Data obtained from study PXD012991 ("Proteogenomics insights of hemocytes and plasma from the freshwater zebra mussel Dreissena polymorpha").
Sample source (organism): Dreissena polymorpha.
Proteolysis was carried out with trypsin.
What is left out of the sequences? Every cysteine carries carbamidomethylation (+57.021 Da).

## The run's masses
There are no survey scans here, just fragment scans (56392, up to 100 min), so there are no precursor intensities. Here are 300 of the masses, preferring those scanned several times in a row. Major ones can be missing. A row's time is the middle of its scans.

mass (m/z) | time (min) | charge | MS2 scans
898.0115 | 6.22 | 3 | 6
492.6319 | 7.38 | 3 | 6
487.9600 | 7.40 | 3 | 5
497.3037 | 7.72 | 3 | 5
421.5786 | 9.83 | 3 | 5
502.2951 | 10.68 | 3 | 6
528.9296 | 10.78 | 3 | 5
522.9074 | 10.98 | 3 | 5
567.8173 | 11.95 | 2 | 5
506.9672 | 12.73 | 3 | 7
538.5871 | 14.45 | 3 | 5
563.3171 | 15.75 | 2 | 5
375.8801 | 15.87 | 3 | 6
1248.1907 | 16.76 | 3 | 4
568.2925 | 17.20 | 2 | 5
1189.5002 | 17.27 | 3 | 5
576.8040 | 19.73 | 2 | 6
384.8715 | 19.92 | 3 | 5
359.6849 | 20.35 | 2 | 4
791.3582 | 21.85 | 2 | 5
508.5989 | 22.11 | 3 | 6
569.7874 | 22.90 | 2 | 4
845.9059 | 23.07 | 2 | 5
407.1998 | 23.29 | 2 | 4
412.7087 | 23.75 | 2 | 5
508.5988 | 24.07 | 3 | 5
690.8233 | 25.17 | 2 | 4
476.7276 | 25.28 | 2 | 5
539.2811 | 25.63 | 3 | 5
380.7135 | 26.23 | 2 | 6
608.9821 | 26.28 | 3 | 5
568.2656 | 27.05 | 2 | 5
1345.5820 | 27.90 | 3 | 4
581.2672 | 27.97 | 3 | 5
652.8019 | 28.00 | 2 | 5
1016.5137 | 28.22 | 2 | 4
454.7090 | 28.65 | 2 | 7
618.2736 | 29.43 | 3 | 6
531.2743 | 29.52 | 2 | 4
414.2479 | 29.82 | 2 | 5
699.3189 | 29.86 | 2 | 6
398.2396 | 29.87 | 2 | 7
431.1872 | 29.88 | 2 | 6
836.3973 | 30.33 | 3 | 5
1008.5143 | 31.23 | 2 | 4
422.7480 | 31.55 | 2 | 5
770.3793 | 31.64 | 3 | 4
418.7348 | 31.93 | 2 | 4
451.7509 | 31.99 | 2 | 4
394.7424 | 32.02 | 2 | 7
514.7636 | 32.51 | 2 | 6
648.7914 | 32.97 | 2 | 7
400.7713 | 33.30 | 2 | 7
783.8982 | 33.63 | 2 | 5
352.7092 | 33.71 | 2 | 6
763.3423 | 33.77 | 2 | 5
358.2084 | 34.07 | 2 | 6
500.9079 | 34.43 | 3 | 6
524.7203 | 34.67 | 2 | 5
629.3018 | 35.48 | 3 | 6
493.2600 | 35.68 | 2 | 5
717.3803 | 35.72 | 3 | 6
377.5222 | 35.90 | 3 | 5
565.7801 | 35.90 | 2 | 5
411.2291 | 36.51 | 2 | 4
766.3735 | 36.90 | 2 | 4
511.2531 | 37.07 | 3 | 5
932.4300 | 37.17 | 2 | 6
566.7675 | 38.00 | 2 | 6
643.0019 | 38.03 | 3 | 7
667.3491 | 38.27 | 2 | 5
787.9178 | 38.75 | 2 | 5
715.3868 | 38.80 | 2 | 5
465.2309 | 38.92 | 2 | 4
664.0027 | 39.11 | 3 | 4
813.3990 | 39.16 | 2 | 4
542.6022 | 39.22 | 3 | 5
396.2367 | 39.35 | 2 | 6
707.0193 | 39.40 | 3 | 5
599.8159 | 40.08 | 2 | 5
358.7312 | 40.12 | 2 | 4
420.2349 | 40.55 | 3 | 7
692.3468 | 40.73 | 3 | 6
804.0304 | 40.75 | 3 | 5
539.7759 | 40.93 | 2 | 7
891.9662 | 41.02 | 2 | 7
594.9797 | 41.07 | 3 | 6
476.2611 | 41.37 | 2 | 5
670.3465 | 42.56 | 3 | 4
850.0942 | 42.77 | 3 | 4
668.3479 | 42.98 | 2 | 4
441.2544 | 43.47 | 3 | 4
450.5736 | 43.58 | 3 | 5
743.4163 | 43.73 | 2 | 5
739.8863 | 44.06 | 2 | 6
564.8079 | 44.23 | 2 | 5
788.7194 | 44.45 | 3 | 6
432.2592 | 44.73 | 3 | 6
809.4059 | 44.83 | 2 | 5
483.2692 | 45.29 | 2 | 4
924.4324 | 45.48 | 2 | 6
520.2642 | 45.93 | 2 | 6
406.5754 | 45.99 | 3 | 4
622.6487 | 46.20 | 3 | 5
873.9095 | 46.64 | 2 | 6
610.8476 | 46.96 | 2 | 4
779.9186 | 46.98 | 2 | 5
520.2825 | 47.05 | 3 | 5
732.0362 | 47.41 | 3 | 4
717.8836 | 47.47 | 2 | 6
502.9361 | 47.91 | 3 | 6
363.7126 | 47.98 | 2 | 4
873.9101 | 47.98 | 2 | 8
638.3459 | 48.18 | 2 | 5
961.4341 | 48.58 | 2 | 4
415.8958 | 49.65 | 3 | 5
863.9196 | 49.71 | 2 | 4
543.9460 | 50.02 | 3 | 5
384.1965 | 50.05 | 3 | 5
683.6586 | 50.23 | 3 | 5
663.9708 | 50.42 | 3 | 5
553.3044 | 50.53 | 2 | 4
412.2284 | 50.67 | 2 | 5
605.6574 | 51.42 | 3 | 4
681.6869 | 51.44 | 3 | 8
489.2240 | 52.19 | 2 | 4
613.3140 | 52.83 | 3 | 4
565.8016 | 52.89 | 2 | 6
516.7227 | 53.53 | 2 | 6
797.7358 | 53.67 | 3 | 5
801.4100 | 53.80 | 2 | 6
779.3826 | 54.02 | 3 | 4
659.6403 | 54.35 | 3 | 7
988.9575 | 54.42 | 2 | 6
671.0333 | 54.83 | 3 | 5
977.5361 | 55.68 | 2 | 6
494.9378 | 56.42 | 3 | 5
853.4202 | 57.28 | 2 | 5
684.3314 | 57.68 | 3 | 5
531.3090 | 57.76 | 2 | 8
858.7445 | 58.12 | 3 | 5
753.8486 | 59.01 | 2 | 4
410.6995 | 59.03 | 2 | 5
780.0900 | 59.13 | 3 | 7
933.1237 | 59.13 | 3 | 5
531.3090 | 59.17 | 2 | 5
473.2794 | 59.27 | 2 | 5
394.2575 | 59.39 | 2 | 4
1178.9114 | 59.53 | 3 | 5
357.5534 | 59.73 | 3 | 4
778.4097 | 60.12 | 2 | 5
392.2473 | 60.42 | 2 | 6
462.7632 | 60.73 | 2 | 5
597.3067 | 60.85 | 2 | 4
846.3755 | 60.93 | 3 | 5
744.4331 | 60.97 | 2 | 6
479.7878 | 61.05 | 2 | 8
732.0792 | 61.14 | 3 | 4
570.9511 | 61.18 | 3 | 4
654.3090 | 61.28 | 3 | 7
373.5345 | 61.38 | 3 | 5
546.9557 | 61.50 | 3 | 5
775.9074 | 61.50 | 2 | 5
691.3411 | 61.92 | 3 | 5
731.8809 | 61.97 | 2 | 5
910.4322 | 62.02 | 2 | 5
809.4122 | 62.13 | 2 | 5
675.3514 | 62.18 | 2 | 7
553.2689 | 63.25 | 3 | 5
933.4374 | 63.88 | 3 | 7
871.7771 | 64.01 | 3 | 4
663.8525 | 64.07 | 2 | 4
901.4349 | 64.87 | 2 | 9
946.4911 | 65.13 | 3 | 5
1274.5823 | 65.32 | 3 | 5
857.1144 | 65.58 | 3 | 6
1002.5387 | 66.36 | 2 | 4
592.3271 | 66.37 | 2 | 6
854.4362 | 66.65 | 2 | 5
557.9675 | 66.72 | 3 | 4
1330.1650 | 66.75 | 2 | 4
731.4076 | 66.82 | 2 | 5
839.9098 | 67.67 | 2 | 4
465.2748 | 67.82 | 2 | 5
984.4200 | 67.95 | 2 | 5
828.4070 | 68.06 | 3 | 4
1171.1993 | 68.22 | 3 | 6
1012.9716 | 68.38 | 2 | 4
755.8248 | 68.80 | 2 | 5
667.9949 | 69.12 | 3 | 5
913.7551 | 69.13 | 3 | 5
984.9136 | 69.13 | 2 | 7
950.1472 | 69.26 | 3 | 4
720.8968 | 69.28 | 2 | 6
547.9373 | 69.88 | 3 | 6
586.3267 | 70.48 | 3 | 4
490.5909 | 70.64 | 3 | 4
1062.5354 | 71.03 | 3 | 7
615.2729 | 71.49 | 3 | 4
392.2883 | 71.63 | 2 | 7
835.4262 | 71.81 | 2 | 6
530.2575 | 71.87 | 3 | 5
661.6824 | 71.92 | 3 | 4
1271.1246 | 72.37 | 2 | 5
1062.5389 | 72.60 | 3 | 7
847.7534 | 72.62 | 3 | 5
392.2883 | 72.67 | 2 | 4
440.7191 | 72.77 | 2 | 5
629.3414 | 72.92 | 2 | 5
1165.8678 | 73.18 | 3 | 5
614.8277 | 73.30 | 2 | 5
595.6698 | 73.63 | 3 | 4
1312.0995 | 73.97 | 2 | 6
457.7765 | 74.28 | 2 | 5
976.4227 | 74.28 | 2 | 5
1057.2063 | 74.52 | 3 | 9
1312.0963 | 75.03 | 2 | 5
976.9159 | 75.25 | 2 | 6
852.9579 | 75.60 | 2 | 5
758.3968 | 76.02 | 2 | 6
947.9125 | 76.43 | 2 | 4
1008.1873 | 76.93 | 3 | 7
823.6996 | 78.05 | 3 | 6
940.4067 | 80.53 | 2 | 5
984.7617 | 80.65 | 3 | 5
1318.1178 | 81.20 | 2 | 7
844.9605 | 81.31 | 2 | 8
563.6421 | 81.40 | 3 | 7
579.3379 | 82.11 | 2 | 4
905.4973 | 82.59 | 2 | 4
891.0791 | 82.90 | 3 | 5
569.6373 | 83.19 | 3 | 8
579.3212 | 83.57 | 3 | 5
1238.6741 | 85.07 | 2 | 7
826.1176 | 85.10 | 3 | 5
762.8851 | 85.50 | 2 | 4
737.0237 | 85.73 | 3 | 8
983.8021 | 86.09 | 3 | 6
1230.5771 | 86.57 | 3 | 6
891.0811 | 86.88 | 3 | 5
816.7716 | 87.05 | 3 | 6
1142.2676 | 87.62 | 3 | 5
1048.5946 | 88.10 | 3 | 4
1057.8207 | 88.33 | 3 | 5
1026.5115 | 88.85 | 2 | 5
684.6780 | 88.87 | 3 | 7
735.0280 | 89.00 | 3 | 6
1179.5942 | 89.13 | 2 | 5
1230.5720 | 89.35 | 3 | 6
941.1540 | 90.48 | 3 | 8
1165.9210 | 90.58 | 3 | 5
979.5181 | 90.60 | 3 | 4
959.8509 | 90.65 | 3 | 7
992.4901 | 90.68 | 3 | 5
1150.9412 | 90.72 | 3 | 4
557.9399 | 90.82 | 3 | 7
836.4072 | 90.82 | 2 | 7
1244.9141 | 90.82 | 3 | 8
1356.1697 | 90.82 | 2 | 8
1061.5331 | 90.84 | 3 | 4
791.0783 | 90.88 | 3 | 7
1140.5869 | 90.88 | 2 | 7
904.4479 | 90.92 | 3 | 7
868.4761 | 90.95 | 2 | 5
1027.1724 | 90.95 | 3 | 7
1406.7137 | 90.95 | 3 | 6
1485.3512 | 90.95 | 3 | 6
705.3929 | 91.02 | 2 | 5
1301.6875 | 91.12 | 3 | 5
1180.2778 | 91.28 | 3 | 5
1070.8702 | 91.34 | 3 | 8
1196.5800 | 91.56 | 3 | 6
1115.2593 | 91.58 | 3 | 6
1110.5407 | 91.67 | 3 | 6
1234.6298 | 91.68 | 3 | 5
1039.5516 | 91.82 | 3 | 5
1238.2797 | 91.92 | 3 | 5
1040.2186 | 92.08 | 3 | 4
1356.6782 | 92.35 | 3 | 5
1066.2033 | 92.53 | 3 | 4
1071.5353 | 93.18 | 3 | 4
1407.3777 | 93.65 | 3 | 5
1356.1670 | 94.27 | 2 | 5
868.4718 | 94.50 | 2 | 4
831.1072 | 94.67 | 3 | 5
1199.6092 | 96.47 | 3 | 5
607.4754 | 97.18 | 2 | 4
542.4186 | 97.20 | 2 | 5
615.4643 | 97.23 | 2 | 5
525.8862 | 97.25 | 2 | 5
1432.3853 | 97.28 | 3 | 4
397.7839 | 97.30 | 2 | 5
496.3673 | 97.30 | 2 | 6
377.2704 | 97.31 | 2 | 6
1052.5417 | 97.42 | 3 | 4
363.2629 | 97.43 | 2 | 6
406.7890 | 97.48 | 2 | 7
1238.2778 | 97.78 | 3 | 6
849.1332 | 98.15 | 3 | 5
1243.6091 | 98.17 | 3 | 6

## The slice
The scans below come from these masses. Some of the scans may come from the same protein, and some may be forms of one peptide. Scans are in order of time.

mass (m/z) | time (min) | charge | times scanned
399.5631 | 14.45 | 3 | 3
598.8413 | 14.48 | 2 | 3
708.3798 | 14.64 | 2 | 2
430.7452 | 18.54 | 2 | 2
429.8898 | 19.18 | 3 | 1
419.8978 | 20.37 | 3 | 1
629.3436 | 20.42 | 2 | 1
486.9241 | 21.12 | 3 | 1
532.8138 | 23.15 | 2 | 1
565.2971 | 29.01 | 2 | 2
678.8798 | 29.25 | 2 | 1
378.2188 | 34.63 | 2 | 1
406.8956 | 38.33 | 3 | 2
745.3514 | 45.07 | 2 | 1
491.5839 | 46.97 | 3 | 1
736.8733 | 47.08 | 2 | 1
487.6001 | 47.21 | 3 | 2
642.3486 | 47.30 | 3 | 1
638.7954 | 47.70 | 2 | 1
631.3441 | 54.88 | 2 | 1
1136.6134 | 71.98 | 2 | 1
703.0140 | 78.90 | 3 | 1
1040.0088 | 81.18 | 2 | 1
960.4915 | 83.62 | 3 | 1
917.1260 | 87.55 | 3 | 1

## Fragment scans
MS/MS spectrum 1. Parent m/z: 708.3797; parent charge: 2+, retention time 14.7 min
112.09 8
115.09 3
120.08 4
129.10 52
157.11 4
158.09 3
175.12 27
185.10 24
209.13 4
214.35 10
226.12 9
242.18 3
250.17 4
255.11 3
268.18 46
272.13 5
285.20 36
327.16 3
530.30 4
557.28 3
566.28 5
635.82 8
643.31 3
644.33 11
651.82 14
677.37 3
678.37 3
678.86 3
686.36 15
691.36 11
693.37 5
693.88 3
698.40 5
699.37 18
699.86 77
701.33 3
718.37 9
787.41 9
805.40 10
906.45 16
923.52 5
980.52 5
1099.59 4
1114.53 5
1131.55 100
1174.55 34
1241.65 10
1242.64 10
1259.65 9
Proposed sequence: KRPQTSPGAGFNR
Chance of being right: 0.99
Protein: Uncharacterized protein (DPMN_034226, A0A9D4M8K8)
Fragment matches:
112.09  imm(R-NH3)
120.08  imm(F)
157.11  y1-H2O
158.09  y1-NH3
175.12  y1
226.12  PQ internal
268.18  b2-NH3
272.13  y2-NH3
285.20  b2
557.28  y11-H2O(2+)
566.28  y11(2+)
635.82  y12-NH3(2+)
644.33  y12(2+)
698.40  b6
699.37  precursor-H2O(2+)
699.86  precursor-NH3(2+)
718.37  y7
805.40  y8
906.45  y9
923.52  b9
980.52  b10
1114.53  y11-NH3
1131.55  y11
1241.65  b12
1242.64  b12 iso1

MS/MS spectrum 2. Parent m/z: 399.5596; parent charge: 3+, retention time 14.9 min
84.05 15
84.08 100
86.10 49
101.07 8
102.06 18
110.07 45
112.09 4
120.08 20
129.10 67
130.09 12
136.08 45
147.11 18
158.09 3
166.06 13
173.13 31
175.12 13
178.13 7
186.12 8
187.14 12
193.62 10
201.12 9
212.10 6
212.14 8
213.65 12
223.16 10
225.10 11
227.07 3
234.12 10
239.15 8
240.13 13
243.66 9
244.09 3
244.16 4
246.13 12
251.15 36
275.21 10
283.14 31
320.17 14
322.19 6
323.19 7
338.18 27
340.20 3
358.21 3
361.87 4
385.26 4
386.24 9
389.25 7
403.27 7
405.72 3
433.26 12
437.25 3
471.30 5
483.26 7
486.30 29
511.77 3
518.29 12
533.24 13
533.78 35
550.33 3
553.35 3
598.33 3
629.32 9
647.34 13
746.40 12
Proposed sequence: LHSIVEDQKK
Chance of being right: 0.99
Protein: Uncharacterized protein (DPMN_134783, A0A9D4JF71)
Fragment matches:
84.05  imm(E-H2O)
84.08  imm(K-NH3)
86.10  imm(L/I)
101.07  imm(Q)
102.06  imm(E)
110.07  imm(H)
129.10  y1-H2O
130.09  y1-NH3
147.11  y1
193.62  y3-NH3(2+)
223.16  a2
251.15  b2
275.21  y2
320.17  b3-H2O
338.18  b3
340.20  b6(2+)
361.87  y9(3+)
385.26  y3-H2O
386.24  y3-NH3
403.27  y3
433.26  b4-H2O
437.25  HSIV internal
518.29  y4
533.78  y9-NH3(2+)
550.33  b5
629.32  y5-H2O
647.34  y5
746.40  y6

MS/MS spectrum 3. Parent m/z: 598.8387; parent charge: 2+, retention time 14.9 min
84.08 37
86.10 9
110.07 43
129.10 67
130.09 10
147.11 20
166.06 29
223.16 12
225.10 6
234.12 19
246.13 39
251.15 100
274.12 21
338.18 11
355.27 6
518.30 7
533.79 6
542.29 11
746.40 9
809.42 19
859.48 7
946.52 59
Same neutral mass as scan 2, in a different charge state and at about the same time. Recurring here: that scan's b2, b3, y1, y4 and y6.
Proposed sequence: LHSIVEDQKK
Chance of being right: 0.90
Protein: Uncharacterized protein (DPMN_134783, A0A9D4JF71)
Fragment matches:
84.08  imm(K-NH3)
86.10  imm(L/I)
110.07  imm(H)
129.10  y1-H2O
130.09  y1-NH3
147.11  y1
223.16  a2
225.10  HS internal
251.15  b2
338.18  b3
518.30  y4
533.79  y9-NH3(2+)
542.29  y9(2+)
746.40  y6
859.48  y7
946.52  y8

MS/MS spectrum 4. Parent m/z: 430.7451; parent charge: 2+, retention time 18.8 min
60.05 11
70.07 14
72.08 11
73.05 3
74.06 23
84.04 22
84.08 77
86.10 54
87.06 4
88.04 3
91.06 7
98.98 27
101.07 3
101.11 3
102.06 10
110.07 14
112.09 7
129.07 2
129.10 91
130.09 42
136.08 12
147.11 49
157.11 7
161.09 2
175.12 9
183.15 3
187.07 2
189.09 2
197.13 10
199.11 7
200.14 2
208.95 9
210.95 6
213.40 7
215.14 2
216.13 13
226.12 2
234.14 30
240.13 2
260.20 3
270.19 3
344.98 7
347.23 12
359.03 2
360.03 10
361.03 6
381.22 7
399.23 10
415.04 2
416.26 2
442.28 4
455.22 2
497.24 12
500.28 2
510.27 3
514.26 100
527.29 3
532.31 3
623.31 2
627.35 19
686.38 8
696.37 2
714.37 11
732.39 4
Proposed sequence: RLEDLSK
Chance of being right: 0.95
Protein: GOLD domain-containing protein (DPMN_086615, A0A9D4KQT4)
Fragment matches:
60.05  imm(S)
84.04  imm(E-H2O)
84.08  imm(K-NH3)
86.10  imm(L/I)
88.04  imm(D)
101.11  imm(K)
102.06  imm(E)
112.09  imm(R-NH3)
129.10  y1-H2O
130.09  y1-NH3
147.11  y1
216.13  y2-H2O
234.14  y2
270.19  b2
347.23  y3
381.22  b3-H2O
399.23  b3
497.24  b4-NH3
514.26  b4
627.35  b5
686.38  y6-H2O
696.37  b6-H2O
714.37  b6

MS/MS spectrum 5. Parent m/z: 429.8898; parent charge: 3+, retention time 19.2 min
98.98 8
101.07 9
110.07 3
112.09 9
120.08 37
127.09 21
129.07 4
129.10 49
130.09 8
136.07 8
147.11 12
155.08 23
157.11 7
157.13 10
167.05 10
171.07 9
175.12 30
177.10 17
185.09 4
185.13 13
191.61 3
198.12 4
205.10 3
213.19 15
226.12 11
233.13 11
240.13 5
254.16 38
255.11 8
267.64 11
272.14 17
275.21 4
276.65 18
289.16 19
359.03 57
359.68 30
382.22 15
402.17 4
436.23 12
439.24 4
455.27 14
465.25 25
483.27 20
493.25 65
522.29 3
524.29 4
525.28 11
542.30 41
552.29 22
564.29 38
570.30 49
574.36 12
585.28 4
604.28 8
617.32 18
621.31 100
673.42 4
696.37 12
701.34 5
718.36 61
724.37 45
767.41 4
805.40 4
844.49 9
Compared with scan 1, this peptide measures about 128.10 Da lighter. Shared peaks include that scan's y1, y7 and y8. Moved by the same mass: scan 1's b6 to 570.30 (b5 here).
Proposed sequence: RPQTSPGAGFNR
Chance of being right: 0.99
Protein: Uncharacterized protein (DPMN_034226, A0A9D4M8K8)
Fragment matches:
101.07  imm(Q)
112.09  imm(R-NH3)
120.08  imm(F)
127.09  PG-CO internal
129.07  GA internal
155.08  PG internal
157.11  y1-H2O
175.12  y1
177.10  GF-CO internal
185.09  SP internal
191.61  b3(2+)
198.12  PQ-CO internal
205.10  GF internal
226.12  PQ internal
233.13  b4-H2O(2+)
254.16  b2
272.14  y2-NH3
276.65  b5-H2O(2+)
289.16  y2
359.68  y7(2+)
382.22  b3
436.23  y3
455.27  a4
465.25  b4-H2O
483.27  b4
493.25  y4
542.30  a5
552.29  b5-H2O
564.29  y5
570.30  b5
604.28  y6-NH3
621.31  y6
696.37  a7
701.34  y7-NH3
718.36  y7
724.37  b7
805.40  y8

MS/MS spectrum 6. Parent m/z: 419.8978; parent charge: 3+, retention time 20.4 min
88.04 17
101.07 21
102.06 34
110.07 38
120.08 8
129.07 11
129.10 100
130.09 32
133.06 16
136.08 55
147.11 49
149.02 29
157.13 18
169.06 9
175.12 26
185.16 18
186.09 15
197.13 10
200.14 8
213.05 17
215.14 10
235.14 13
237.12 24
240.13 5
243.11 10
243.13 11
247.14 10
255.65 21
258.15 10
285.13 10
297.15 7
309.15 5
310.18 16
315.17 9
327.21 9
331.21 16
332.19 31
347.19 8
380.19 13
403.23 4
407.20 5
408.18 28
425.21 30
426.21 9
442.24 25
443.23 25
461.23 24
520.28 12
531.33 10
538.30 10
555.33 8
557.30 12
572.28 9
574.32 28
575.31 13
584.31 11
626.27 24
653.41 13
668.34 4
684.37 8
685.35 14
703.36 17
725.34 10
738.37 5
Proposed sequence: KANQIEIEGQK
Chance of being right: 0.99
Protein: Uncharacterized protein (DPMN_034226, A0A9D4M8K8)
Fragment matches:
101.07  imm(Q)
102.06  imm(E)
129.10  y1-H2O
130.09  y1-NH3
147.11  y1
200.14  b2
258.15  y2-NH3
297.15  b3-NH3
315.17  y3-NH3
332.19  y3
425.21  b4-NH3
442.24  b4
443.23  y4-H2O
461.23  y4
538.30  b5-NH3
557.30  y5-NH3
574.32  y5
684.37  b6
685.35  y6-H2O
703.36  y6

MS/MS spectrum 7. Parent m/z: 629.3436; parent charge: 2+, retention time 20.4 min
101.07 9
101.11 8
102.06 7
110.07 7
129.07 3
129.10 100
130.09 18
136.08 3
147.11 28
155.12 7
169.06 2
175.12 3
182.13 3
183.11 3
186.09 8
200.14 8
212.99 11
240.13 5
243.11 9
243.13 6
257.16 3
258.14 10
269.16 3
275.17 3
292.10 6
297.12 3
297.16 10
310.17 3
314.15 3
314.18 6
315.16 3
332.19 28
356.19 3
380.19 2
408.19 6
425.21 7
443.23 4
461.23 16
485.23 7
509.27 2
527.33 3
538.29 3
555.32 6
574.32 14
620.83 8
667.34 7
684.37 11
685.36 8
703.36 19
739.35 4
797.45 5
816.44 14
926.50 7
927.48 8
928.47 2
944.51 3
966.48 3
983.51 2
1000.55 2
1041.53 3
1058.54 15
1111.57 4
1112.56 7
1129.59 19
The same neutral mass as scan 6, at another charge and at about the same time. The peaks in common include scan 6's b2, b6, y1, y3, y4, y5 and y6.
Proposed sequence: KANQIEIEGQK
Chance of being right: 0.99
Protein: Uncharacterized protein (DPMN_034226, A0A9D4M8K8)
Fragment matches:
101.07  imm(Q)
101.11  a1
102.06  imm(E)
129.10  y1-H2O
130.09  y1-NH3
147.11  y1
182.13  b2-H2O
183.11  b2-NH3
186.09  AN internal
200.14  b2
243.11  NQ internal
243.13  IE internal
257.16  y2-H2O
258.14  y2-NH3
269.16  b5-H2O(2+)
275.17  y2
297.16  b3-NH3
314.15  ANQ internal
314.18  b3
315.16  y3-NH3
332.19  y3
356.19  NQI internal
425.21  b4-NH3
443.23  y4-H2O
461.23  y4
485.23  NQIE internal
527.33  a5
538.29  b5-NH3
555.32  b5
574.32  y5
620.83  precursor-NH3(2+)
667.34  b6-NH3
684.37  b6
685.36  y6-H2O
703.36  y6
797.45  b7
816.44  y7
926.50  b8
927.48  y8-NH3
944.51  y8
966.48  b9-NH3
983.51  b9
1041.53  y9-NH3
1058.54  y9
1111.57  b10
1112.56  y10-NH3
1129.59  y10

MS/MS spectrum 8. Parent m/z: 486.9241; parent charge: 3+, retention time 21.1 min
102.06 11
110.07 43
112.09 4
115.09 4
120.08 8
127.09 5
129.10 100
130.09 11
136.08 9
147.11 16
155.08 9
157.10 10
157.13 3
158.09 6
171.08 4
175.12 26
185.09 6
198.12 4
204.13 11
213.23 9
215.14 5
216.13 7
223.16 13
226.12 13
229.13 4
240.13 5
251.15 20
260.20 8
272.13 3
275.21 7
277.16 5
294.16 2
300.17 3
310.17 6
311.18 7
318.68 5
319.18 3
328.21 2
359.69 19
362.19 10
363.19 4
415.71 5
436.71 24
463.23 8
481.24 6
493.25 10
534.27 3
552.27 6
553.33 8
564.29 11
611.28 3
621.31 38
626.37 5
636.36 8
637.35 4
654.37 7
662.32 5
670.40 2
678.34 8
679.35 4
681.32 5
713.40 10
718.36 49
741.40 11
Against scan 1, the neutral mass is about 43.01 Da heavier. The peaks in common include that scan's y1 and y7. Shifted by that mass: scan 1's b2 to 328.21, b6 to 741.40.
Proposed sequence: K(+43.01)RPQTSPGAGFNR
Chance of being right: 0.80
Close rivals: (+43.01)-KRPQTSPGAGFNR (0.05)
Localization is not certain.
Protein: Uncharacterized protein (DPMN_034226, A0A9D4M8K8)
Fragment matches, taking the likeliest candidate:
112.09  imm(R-NH3)
120.08  imm(F)
158.09  y1-NH3
175.12  y1
226.12  PGA internal
272.13  y2-NH3
277.16  b4(2+)
311.18  b2-NH3
318.68  b5-H2O(2+)
328.21  b2
359.69  y7(2+)
493.25  y4
553.33  b4
564.29  y5
621.31  y6
626.37  a5
636.36  b5-H2O
654.37  b5
713.40  a6
718.36  y7
741.40  b6

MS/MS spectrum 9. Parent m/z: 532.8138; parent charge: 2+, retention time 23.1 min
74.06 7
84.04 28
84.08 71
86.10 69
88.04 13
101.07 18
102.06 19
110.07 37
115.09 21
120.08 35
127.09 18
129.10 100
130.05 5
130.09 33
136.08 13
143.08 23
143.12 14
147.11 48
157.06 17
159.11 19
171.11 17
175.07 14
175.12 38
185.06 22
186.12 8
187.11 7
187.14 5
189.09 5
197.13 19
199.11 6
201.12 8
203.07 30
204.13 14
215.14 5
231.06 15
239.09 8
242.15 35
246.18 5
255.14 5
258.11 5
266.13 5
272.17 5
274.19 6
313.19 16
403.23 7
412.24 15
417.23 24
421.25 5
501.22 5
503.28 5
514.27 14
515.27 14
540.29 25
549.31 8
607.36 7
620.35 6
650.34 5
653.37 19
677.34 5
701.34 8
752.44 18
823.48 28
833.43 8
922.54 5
Proposed sequence: AAVAVLHQAGK
Chance of being right: 0.99
Protein: ATP-grasp domain-containing protein (DPMN_007915, A0A9D4MXD5)
Fragment matches:
84.04  imm(Q-NH3)
84.08  imm(K-NH3)
86.10  imm(L/I)
101.07  imm(Q)
110.07  imm(H)
115.09  a2
129.10  y1-H2O
130.09  y1-NH3
143.08  b2
147.11  y1
186.12  y2-H2O
187.11  y2-NH3
204.13  y2
242.15  b3
313.19  b4
403.23  y4
412.24  y8(2+)
421.25  AVLH internal
540.29  y5
653.37  y6
752.44  y7
823.48  y8
922.54  y9

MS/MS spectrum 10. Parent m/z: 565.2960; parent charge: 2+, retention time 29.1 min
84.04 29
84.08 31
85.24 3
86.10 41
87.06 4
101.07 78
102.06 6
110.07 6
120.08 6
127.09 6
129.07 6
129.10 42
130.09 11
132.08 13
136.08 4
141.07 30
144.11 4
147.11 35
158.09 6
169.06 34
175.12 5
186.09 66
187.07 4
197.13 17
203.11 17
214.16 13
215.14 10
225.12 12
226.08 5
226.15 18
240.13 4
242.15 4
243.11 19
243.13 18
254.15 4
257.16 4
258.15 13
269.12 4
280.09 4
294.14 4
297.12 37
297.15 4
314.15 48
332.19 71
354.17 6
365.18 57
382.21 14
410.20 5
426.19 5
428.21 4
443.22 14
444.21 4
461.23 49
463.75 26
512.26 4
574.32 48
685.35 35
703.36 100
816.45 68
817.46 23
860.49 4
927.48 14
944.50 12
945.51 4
Against scan 6, the neutral mass is about 128.09 Da lighter. Shared peaks include scan 6's y1, y3, y4, y5 and y6. Moved by the same mass: that scan's b4 to 314.15 (b3 here).
Proposed sequence: ANQIEIEGQK
Chance of being right: 0.99
Protein: Uncharacterized protein (DPMN_034226, A0A9D4M8K8)
Fragment matches:
84.04  imm(E-H2O)
84.08  imm(K-NH3)
86.10  imm(L/I)
87.06  imm(N)
101.07  imm(Q)
102.06  imm(E)
129.10  y1-H2O
130.09  y1-NH3
147.11  y1
158.09  a2
169.06  b2-NH3
186.09  b2
187.07  EG internal
214.16  QI-CO internal
215.14  IE-CO internal
225.12  IE-H2O internal
242.15  QI internal
243.11  NQ internal
243.13  IE internal
257.16  y2-H2O
258.15  y2-NH3
297.12  b3-NH3
314.15  b3
332.19  y3
410.20  b4-NH3
428.21  IEGQ internal
443.22  y4-H2O
444.21  y4-NH3
461.23  y4
463.75  y8-H2O(2+)
574.32  y5
685.35  y6-H2O
703.36  y6
816.45  y7
927.48  y8-NH3
944.50  y8

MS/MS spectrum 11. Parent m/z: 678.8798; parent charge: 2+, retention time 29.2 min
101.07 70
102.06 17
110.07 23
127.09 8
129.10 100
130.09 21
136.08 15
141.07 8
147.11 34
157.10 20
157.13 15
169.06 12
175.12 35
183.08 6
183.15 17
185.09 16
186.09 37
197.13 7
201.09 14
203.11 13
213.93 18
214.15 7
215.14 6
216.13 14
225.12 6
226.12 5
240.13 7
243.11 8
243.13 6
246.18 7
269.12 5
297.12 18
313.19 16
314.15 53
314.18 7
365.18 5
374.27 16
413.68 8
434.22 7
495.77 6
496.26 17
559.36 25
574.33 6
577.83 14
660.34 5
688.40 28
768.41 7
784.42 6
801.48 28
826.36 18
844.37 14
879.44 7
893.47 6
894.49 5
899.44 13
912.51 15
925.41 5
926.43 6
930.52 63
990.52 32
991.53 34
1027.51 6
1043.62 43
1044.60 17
Against scan 10, the neutral mass is about 227.17 Da heavier. The peaks in common include that scan's b2, b3 and y1. Shifted by that mass: scan 10's y3 to 559.36 (y5 here), y4 to 688.40 (y6 here), y5 to 801.48 (y7 here), y6 to 930.52 (y8 here), y7 to 1043.62 (y9 here).
Proposed sequence: ANQIEIEGQKVK
Chance of being right: 0.99
Protein: Uncharacterized protein (DPMN_034226, A0A9D4M8K8)
Fragment matches:
101.07  imm(Q)
102.06  imm(E)
129.10  y1-H2O
130.09  y1-NH3
147.11  y1
169.06  b2-NH3
186.09  b2
246.18  y2
297.12  b3-NH3
314.15  b3
314.18  GQK internal
374.27  y3
559.36  y5
577.83  y10-NH3(2+)
688.40  y6
801.48  y7
912.51  y8-H2O
930.52  y8
1043.62  y9

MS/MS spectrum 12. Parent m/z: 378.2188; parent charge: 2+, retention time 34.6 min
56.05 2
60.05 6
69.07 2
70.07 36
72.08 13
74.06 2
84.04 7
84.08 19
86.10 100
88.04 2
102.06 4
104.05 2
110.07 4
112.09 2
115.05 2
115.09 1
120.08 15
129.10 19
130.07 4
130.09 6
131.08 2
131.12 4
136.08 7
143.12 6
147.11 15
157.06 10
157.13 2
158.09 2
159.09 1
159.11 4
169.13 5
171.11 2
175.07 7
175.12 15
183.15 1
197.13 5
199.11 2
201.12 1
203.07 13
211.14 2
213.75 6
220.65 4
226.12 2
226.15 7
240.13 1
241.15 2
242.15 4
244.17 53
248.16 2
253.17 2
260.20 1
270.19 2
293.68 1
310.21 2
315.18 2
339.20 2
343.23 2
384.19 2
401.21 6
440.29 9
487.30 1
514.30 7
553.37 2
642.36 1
Proposed sequence: SDLPVPK
Chance of being right: 0.99
Protein: DNA replication licensing factor MCM4 (DPMN_179820, A0A9D4EHU2)
Fragment matches:
60.05  a1
70.07  imm(P)
72.08  imm(V)
84.08  imm(K-NH3)
86.10  imm(L/I)
88.04  imm(D)
129.10  y1-H2O
130.09  y1-NH3
147.11  y1
169.13  PV-CO internal
175.07  a2
183.15  LP-CO internal
197.13  PV internal
203.07  b2
211.14  LP internal
220.65  y4(2+)
226.15  y2-H2O
244.17  y2
310.21  LPV internal
343.23  y3
440.29  y4
553.37  y5

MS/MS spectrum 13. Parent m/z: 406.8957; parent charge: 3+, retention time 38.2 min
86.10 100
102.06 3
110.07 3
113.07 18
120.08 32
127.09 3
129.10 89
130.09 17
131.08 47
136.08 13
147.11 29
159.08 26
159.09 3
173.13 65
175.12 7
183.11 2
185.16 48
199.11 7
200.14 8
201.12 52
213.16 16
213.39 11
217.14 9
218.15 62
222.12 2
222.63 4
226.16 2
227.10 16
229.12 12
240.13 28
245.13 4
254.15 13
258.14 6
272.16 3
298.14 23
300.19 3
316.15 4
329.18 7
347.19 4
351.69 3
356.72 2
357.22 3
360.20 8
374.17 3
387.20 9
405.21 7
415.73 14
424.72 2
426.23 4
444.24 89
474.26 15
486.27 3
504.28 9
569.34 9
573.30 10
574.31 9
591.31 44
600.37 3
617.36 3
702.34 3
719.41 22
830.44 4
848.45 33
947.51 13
Proposed sequence: ASLVEKFPEAK
Chance of being right: 0.99
Protein: Uncharacterized protein (DPMN_034226, A0A9D4M8K8)
Fragment matches:
86.10  imm(L/I)
102.06  imm(E)
120.08  imm(F)
129.10  y1-H2O
130.09  y1-NH3
131.08  a2
147.11  y1
159.08  b2
185.16  LV-CO internal
199.11  PE-CO internal
200.14  y2-H2O
201.12  y2-NH3
213.16  LV internal
217.14  FP-CO internal
218.15  y2
222.63  y4(2+)
227.10  PE internal
229.12  VE internal
240.13  EK-H2O internal
245.13  FP internal
254.15  b3-H2O
258.14  EK internal
272.16  b3
298.14  PEA internal
300.19  SLV internal
329.18  y3-H2O
347.19  y3
351.69  y6-NH3(2+)
360.20  y6(2+)
374.17  FPE internal
387.20  EKF-H2O internal
405.21  EKF internal
415.73  y7-H2O(2+)
424.72  y7(2+)
426.23  y4-H2O
444.24  y4
474.26  y8(2+)
504.28  VEKF internal
573.30  y5-H2O
574.31  y10(2+)
591.31  y5
719.41  y6
830.44  y7-H2O
848.45  y7
947.51  y8

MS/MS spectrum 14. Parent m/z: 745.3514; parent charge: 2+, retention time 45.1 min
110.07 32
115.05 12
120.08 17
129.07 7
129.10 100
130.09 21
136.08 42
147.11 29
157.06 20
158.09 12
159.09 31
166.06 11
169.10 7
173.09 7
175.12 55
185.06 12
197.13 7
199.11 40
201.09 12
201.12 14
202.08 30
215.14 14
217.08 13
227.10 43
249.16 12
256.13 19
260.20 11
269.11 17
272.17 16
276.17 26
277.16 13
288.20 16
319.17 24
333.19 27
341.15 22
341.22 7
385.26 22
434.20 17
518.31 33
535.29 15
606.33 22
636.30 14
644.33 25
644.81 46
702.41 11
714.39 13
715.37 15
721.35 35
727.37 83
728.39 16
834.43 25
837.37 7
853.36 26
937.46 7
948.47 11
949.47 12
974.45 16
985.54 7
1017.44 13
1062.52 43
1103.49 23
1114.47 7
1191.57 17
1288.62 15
Proposed sequence: SNPENNLDATTWK
Chance of being right: 0.99
Protein: a variant or close relative of Protein-tyrosine-phosphatase (DPMN_054881, A0A9D4CR81)
Fragment matches:
129.10  y1-H2O
130.09  y1-NH3
147.11  y1
159.09  imm(W)
185.06  b2-NH3
202.08  b2
333.19  y2
341.15  NPE internal
535.29  y4
606.33  y5
636.30  y11-NH3(2+)
644.81  y11(2+)
721.35  y6
834.43  y7
1062.52  y9
1191.57  y10
1288.62  y11

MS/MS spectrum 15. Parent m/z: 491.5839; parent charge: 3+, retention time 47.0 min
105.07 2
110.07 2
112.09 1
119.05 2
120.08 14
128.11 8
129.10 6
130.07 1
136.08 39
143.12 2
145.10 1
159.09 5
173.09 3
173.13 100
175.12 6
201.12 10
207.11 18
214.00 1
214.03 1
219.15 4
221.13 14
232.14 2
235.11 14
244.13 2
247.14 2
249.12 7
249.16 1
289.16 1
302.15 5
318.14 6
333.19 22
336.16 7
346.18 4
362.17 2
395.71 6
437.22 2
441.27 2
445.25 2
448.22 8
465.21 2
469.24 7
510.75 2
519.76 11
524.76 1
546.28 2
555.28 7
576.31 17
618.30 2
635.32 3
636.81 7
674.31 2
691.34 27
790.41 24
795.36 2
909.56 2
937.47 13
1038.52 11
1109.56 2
Proposed sequence: SIYATFVDKDTGR
Chance of being right: 0.99
Protein: Uncharacterized protein (DPMN_034226, A0A9D4M8K8)
Fragment matches:
112.09  imm(R-NH3)
120.08  imm(F)
136.08  imm(Y)
173.13  a2
175.12  y1
201.12  b2
207.11  YA-CO internal
219.15  FV-CO internal
221.13  TF-CO internal
232.14  y2
235.11  YA internal
244.13  DK internal
247.14  FV internal
249.12  TF internal
318.14  YAT-H2O internal
333.19  y3
336.16  YAT internal
346.18  y6(2+)
362.17  FVD internal
395.71  y7(2+)
448.22  y4
469.24  y8(2+)
510.75  y9-H2O(2+)
519.76  y9(2+)
546.28  y10-H2O(2+)
555.28  y10(2+)
576.31  y5
636.81  y11(2+)
674.31  y6-NH3
691.34  y6
790.41  y7
937.47  y8
1038.52  y9
1109.56  y10

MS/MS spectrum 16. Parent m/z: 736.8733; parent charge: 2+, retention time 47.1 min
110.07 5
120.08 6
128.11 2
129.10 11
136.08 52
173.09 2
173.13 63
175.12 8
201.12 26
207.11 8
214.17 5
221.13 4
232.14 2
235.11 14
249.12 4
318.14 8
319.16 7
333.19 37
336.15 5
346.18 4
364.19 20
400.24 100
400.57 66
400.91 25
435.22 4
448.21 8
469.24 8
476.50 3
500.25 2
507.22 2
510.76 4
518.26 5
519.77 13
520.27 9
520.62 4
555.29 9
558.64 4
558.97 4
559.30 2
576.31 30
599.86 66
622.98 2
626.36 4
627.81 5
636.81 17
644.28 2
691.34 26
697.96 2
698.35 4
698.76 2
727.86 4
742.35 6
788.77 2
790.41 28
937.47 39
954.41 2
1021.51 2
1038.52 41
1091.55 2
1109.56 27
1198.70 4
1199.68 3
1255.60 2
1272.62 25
Same neutral mass as scan 15, at another charge and at about the same time. The peaks in common include that scan's y7, y8, y8(2+), y9, y9(2+), y10, y10(2+) and y11(2+).
Proposed sequence: SIYATFVDKDTGR
Chance of being right: 0.99
Protein: Uncharacterized protein (DPMN_034226, A0A9D4M8K8)
Fragment matches:
120.08  imm(F)
136.08  imm(Y)
173.09  AT internal
173.13  a2
175.12  y1
201.12  b2
207.11  YA-CO internal
221.13  TF-CO internal
232.14  y2
235.11  YA internal
249.12  TF internal
318.14  YAT-H2O internal
333.19  y3
336.15  YAT internal
346.18  y6(2+)
364.19  b3
435.22  b4
448.21  y4
469.24  y8(2+)
510.76  y9-H2O(2+)
518.26  b5-H2O
519.77  y9(2+)
555.29  y10(2+)
576.31  y5
627.81  y11-H2O(2+)
636.81  y11(2+)
691.34  y6
727.86  precursor-H2O(2+)
790.41  y7
937.47  y8
1038.52  y9
1091.55  y10-H2O
1109.56  y10
1255.60  y11-NH3
1272.62  y11

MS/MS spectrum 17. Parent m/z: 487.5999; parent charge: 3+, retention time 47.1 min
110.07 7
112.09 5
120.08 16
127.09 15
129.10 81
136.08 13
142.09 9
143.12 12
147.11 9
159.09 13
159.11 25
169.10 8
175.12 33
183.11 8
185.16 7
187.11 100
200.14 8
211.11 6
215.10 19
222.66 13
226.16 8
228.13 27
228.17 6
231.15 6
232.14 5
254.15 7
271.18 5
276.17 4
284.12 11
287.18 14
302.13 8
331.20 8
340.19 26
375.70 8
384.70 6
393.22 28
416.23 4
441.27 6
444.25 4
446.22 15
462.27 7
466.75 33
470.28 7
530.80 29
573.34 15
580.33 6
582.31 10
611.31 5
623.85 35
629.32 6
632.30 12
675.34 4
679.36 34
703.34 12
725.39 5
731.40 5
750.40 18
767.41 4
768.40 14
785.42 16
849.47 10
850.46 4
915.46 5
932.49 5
Proposed sequence: DVSVKFPDELRR
Chance of being right: 0.99
Protein: Uncharacterized protein (DPMN_034226, A0A9D4M8K8)
Fragment matches:
112.09  imm(R-NH3)
120.08  imm(F)
175.12  y1
187.11  a2
215.10  b2
222.66  y3(2+)
228.17  VK internal
276.17  KF internal
284.12  b3-H2O
287.18  y4(2+)
302.13  b3
384.70  y6-NH3(2+)
393.22  y6(2+)
416.23  y10(3+)
462.27  SVKF internal
466.75  y7(2+)
530.80  y8(2+)
573.34  y4
580.33  y9(2+)
623.85  y10(2+)
767.41  y6-H2O
768.40  y6-NH3
785.42  y6
915.46  y7-NH3
932.49  y7

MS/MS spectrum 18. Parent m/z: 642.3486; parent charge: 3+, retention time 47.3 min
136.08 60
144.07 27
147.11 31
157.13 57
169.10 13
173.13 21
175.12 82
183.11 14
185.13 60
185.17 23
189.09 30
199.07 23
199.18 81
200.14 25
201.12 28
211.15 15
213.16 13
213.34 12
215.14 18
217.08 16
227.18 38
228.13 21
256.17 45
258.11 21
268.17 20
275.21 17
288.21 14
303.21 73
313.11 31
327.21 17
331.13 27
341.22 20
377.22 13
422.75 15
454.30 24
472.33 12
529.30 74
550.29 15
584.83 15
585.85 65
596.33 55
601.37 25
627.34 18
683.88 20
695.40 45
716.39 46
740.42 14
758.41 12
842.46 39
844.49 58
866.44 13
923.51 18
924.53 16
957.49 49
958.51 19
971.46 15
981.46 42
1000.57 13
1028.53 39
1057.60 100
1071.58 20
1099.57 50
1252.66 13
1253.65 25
Proposed sequence: DTNLLLSNQYEDIKKK isolated at M+3
Chance of being right: 0.55
Close rivals: DTNLLLSN(+0.98)QYEDIKKK isolated at M+2 (0.10)
The extra dalton could be deamidation or an isotope peak.
Protein: Protein-tyrosine-phosphatase (DPMN_054881, A0A9D4CR81), if the peptide is right
Fragment matches, taking the likeliest candidate:
136.08  imm(Y)
147.11  y1
189.09  a2
199.07  b2-H2O
217.08  b2
275.21  y2
313.11  b3-H2O
331.13  b3
923.51  y7
1252.66  y10
1253.65  y10 iso1

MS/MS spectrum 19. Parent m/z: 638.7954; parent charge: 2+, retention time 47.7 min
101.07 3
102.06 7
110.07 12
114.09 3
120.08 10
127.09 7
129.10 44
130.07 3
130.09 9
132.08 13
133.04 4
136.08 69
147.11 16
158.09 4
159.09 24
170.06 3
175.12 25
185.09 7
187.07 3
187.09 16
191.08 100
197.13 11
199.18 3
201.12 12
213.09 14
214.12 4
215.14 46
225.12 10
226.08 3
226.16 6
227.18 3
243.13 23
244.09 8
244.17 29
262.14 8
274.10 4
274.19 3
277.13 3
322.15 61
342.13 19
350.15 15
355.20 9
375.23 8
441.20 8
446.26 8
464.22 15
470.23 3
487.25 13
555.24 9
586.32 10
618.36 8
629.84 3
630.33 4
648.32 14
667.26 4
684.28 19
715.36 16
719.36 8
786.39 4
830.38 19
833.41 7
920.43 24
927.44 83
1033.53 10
Proposed sequence: YWPDEVNEPK
Chance of being right: 0.99
Protein: Protein-tyrosine-phosphatase (DPMN_054881, A0A9D4CR81)
Fragment matches:
102.06  imm(E)
129.10  y1-H2O
130.09  y1-NH3
136.08  imm(Y)
147.11  y1
159.09  imm(W)
185.09  PD-CO internal
213.09  PD internal
214.12  VN internal
226.08  NE-H2O internal
226.16  y2-H2O
244.09  NE internal
244.17  y2
322.15  a2
342.13  PDE internal
350.15  b2
355.20  y3-H2O
441.20  PDEV internal
464.22  y8(2+)
470.23  y4-NH3
487.25  y4
555.24  PDEVN internal
586.32  y5
684.28  PDEVNE internal
715.36  y6
927.44  y8

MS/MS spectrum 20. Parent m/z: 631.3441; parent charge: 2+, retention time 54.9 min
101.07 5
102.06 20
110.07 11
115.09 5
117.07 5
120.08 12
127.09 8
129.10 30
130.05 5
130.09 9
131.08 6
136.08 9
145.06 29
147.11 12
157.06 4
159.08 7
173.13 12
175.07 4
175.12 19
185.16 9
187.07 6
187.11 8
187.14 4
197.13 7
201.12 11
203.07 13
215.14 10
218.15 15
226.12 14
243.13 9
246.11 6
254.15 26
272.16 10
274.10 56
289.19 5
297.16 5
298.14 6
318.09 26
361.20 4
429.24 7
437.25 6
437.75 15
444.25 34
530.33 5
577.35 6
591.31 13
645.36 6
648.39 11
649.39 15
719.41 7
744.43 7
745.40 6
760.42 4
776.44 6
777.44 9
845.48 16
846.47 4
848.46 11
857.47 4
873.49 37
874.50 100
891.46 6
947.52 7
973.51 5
Compared with scan 13, the neutral mass is about 43.01 Da heavier. The peaks in common include that scan's b2, b3, y1, y2, y4 and y5. Moved by the same mass: scan 13's y7 to 891.46.
Proposed sequence: ASLVEK(+43.01)FPEAK
Chance of being right: 0.80
Protein: Uncharacterized protein (DPMN_034226, A0A9D4M8K8), if the peptide is right
Fragment matches:
102.06  imm(E)
120.08  imm(F)
129.10  y1-H2O
130.09  y1-NH3
131.08  a2
147.11  y1
159.08  b2
201.12  y2-NH3
218.15  y2
254.15  b3-H2O
272.16  b3
298.14  PEA internal
429.24  SLVE internal
444.25  y4
591.31  y5
891.46  y7
973.51  y8-NH3

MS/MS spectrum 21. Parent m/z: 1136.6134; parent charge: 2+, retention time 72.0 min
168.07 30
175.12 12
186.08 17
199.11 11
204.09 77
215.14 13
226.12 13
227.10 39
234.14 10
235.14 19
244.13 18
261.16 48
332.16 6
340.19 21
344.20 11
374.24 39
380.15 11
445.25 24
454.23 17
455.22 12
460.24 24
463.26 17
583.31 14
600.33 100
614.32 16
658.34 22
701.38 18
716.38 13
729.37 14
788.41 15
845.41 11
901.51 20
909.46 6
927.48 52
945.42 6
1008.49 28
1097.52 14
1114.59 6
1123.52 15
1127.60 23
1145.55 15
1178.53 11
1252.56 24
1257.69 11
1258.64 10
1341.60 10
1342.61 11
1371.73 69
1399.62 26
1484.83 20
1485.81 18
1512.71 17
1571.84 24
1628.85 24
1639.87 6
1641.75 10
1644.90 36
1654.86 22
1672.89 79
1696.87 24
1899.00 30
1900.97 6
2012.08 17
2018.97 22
Proposed sequence: ITFTIGPIRQEDLSTPELNK
Chance of being right: 0.99
Protein: Uncharacterized protein (DPMN_034226, A0A9D4M8K8)
Fragment matches:
199.11  TP internal
215.14  b2
227.10  PE internal
244.13  y2-NH3
261.16  y2
340.19  PEL internal
344.20  b3-H2O
374.24  y3
445.25  b4-H2O
454.23  PELN internal
463.26  b4
583.31  y5-NH3
600.33  y5
701.38  y6
788.41  y7
901.51  y8
1127.60  precursor-H2O(2+)
1371.73  b12
1484.83  b13
1571.84  b14
1639.87  y14
1644.90  a15
1654.86  b15-H2O
1672.89  b15
1696.87  y15
1899.00  b17
2012.08  b18

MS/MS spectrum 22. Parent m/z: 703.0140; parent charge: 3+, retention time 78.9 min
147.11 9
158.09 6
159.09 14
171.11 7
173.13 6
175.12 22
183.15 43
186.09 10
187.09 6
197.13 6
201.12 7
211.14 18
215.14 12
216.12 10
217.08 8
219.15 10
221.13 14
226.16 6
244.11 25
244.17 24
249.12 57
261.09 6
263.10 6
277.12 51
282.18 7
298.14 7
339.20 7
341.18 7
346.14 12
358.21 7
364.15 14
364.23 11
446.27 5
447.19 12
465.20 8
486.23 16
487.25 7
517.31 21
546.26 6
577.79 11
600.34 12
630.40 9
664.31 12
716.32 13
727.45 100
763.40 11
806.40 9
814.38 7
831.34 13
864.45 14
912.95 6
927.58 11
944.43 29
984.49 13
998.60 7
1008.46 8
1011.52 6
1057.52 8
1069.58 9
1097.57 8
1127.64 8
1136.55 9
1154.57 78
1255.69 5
Proposed sequence: FEITFDTVPILDTEHSDK
Chance of being right: 0.90
Protein: Uncharacterized protein (DPMN_034226, A0A9D4M8K8)
Fragment matches:
147.11  y1
249.12  a2
277.12  b2
346.14  TFD-H2O internal
364.15  TFD internal
465.20  TFDT internal
486.23  y4
577.79  y10(2+)
716.32  y6
831.34  y7
944.43  y8
1057.52  y9
1136.55  y10-H2O
1154.57  y10
Probably co-isolated: GIIWDRENLFTYLENPK [z=3] - b2 171.11, y2 244.17, y3 358.21, y5 600.34, y6 763.40, b8 984.49, b9 1097.57

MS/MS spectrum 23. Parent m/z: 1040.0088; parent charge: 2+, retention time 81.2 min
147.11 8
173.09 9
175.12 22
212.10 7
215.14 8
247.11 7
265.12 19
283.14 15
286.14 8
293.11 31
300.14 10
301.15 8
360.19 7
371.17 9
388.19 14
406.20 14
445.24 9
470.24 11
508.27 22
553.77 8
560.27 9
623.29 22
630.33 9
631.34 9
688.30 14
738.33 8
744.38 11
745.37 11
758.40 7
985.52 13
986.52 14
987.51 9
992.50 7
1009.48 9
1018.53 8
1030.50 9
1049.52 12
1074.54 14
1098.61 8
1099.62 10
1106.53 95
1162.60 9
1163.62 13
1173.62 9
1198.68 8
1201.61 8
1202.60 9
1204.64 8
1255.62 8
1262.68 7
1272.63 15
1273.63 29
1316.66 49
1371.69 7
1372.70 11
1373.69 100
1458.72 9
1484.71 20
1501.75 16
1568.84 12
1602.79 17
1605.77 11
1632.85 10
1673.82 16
Proposed sequence: EYIATQGPLPGTIDDFWR
Chance of being right: 0.99
Protein: Protein-tyrosine-phosphatase (DPMN_054881, A0A9D4CR81)
Fragment matches:
173.09  AT internal
175.12  y1
215.14  TI internal
265.12  a2
283.14  QGP internal
293.11  b2
388.19  b3-H2O
406.20  b3
508.27  y3
553.77  y9(2+)
560.27  b5-H2O
623.29  y4
738.33  y5
1009.48  y8
1106.53  y9
1316.66  y11
1373.69  y12
1484.71  y13-NH3
1501.75  y13
1602.79  y14
1673.82  y15

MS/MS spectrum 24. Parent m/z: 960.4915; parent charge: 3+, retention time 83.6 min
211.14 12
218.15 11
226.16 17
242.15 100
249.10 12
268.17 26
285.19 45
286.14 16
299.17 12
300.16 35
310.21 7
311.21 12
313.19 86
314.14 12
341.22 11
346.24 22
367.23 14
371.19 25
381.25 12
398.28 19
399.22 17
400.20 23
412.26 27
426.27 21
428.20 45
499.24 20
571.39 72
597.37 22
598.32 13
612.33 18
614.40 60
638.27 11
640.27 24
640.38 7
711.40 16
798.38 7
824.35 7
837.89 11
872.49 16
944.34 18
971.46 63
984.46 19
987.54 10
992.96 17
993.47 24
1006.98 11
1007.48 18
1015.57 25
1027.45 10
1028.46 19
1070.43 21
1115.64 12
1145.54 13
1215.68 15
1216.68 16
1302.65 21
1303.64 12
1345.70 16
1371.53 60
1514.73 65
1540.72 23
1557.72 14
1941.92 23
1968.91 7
Proposed sequence: QHNFQWFGVLEFETVEEAQAVLKK isolated at M+2
Chance of being right: 0.60
Protein: Uncharacterized protein (DPMN_034226, A0A9D4M8K8), if the peptide is right
Fragment matches:
249.10  b2-NH3
638.27  b5-NH3
824.35  b6-NH3
1015.57  y9
1027.45  b8-H2O
1028.46  b8-H2O iso1
1215.68  y11
1216.68  y11 iso1

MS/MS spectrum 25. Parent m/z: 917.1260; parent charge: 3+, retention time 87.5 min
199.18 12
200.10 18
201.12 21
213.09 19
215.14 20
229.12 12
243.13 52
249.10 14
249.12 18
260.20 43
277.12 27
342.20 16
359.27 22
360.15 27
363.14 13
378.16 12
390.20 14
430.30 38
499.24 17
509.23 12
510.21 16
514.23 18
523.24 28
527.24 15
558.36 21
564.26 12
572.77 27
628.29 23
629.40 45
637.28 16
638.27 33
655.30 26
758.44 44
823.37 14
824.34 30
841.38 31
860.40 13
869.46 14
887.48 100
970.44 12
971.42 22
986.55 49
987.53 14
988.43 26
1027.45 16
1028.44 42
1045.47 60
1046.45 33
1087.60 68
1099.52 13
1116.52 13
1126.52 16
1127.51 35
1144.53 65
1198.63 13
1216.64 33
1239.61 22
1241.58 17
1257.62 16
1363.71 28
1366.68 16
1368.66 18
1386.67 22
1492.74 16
Proposed sequence: QHNFQWFGVLEFETVEEAQAVLK
Chance of being right: 0.99
Protein: Uncharacterized protein (DPMN_034226, A0A9D4M8K8)
Fragment matches:
200.10  AQ internal
201.12  TV internal
215.14  LE-CO internal
229.12  VE internal
243.13  LE internal
249.10  b2-NH3
249.12  EF-CO internal
260.20  y2
277.12  EF internal
342.20  VLE internal
359.27  y3
360.15  FET-H2O internal
363.14  b3-NH3
378.16  FET internal
390.20  LEF internal
430.30  y4
499.24  a4
509.23  b4-H2O
510.21  b4-NH3
514.23  b8-H2O(2+)
523.24  b8(2+)
527.24  b4
558.36  y5
564.26  b9-NH3(2+)
572.77  b9(2+)
629.40  y6
637.28  b5-H2O
638.27  b5-NH3
655.30  b5
758.44  y7
823.37  b6-H2O
824.34  b6-NH3
841.38  b6
869.46  y8-H2O
887.48  y8
970.44  b7-H2O
971.42  b7-NH3
986.55  y9
988.43  b7
1027.45  b8-H2O
1028.44  b8-NH3
1045.47  b8
1087.60  y10
1126.52  b9-H2O
1127.51  b9-NH3
1144.53  b9
1198.63  y11-H2O
1216.64  y11
1239.61  b10-H2O
1257.62  b10
1363.71  y12
1368.66  b11-H2O
1386.67  b11
1492.74  y13

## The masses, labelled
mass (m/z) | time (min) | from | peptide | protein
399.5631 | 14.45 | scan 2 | LHSIVEDQKK | Uncharacterized protein (A0A9D4JF71)
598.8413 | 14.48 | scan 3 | LHSIVEDQKK | Uncharacterized protein (A0A9D4JF71)
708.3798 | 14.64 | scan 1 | KRPQTSPGAGFNR | Uncharacterized protein (A0A9D4M8K8)
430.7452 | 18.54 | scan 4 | RLEDLSK | GOLD domain-containing protein (A0A9D4KQT4)
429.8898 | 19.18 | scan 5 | RPQTSPGAGFNR | Uncharacterized protein (A0A9D4M8K8)
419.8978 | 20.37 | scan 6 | KANQIEIEGQK | Uncharacterized protein (A0A9D4M8K8)
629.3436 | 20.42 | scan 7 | KANQIEIEGQK | Uncharacterized protein (A0A9D4M8K8)
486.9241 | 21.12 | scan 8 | K(+43.01)RPQTSPGAGFNR (site uncertain) | Uncharacterized protein (A0A9D4M8K8)
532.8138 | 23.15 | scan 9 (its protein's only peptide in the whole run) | AAVAVLHQAGK | ATP-grasp domain-containing protein (A0A9D4MXD5) (rests on one peptide)
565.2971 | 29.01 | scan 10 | ANQIEIEGQK | Uncharacterized protein (A0A9D4M8K8)
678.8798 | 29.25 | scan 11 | ANQIEIEGQKVK | Uncharacterized protein (A0A9D4M8K8)
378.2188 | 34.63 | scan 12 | SDLPVPK | DNA replication licensing factor MCM4 (A0A9D4EHU2)
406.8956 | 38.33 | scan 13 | ASLVEKFPEAK | Uncharacterized protein (A0A9D4M8K8)
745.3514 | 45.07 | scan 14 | SNPENNLDATTWK | a variant or close relative of Protein-tyrosine-phosphatase (A0A9D4CR81)
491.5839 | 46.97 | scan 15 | SIYATFVDKDTGR | Uncharacterized protein (A0A9D4M8K8)
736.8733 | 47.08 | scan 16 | SIYATFVDKDTGR | Uncharacterized protein (A0A9D4M8K8)
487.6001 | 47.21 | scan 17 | DVSVKFPDELRR | Uncharacterized protein (A0A9D4M8K8)
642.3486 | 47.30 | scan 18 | DTNLLLSNQYEDIKKK isolated at M+3 (uncertain) | Protein-tyrosine-phosphatase (A0A9D4CR81), if the peptide is right
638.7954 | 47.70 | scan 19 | YWPDEVNEPK | Protein-tyrosine-phosphatase (A0A9D4CR81)
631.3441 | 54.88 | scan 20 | ASLVEK(+43.01)FPEAK (uncertain) | Uncharacterized protein (A0A9D4M8K8), if the peptide is right
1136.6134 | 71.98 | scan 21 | ITFTIGPIRQEDLSTPELNK | Uncharacterized protein (A0A9D4M8K8)
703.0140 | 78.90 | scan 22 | FEITFDTVPILDTEHSDK | Uncharacterized protein (A0A9D4M8K8)
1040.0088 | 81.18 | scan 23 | EYIATQGPLPGTIDDFWR | Protein-tyrosine-phosphatase (A0A9D4CR81)
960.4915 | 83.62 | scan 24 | QHNFQWFGVLEFETVEEAQAVLKK isolated at M+2 (uncertain) | Uncharacterized protein (A0A9D4M8K8), if the peptide is right
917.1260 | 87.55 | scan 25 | QHNFQWFGVLEFETVEEAQAVLK | Uncharacterized protein (A0A9D4M8K8)

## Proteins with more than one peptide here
- Scans 1, 5, 6, 7, 8, 10, 11, 13, 15, 16, 17, 21, 22 and 25: 11 peptides of Uncharacterized protein (DPMN_034226, A0A9D4M8K8). These scans cover residues 6-25, 33-50, 83-94, 124-147, 153-188 and 213-225 of its 341 residues. Scans 20 and 24 may belong here too.
- Scans 14, 19 and 23: 3 peptides of Protein-tyrosine-phosphatase (DPMN_054881, A0A9D4CR81) or of its close relatives. Scan 18 may belong here too.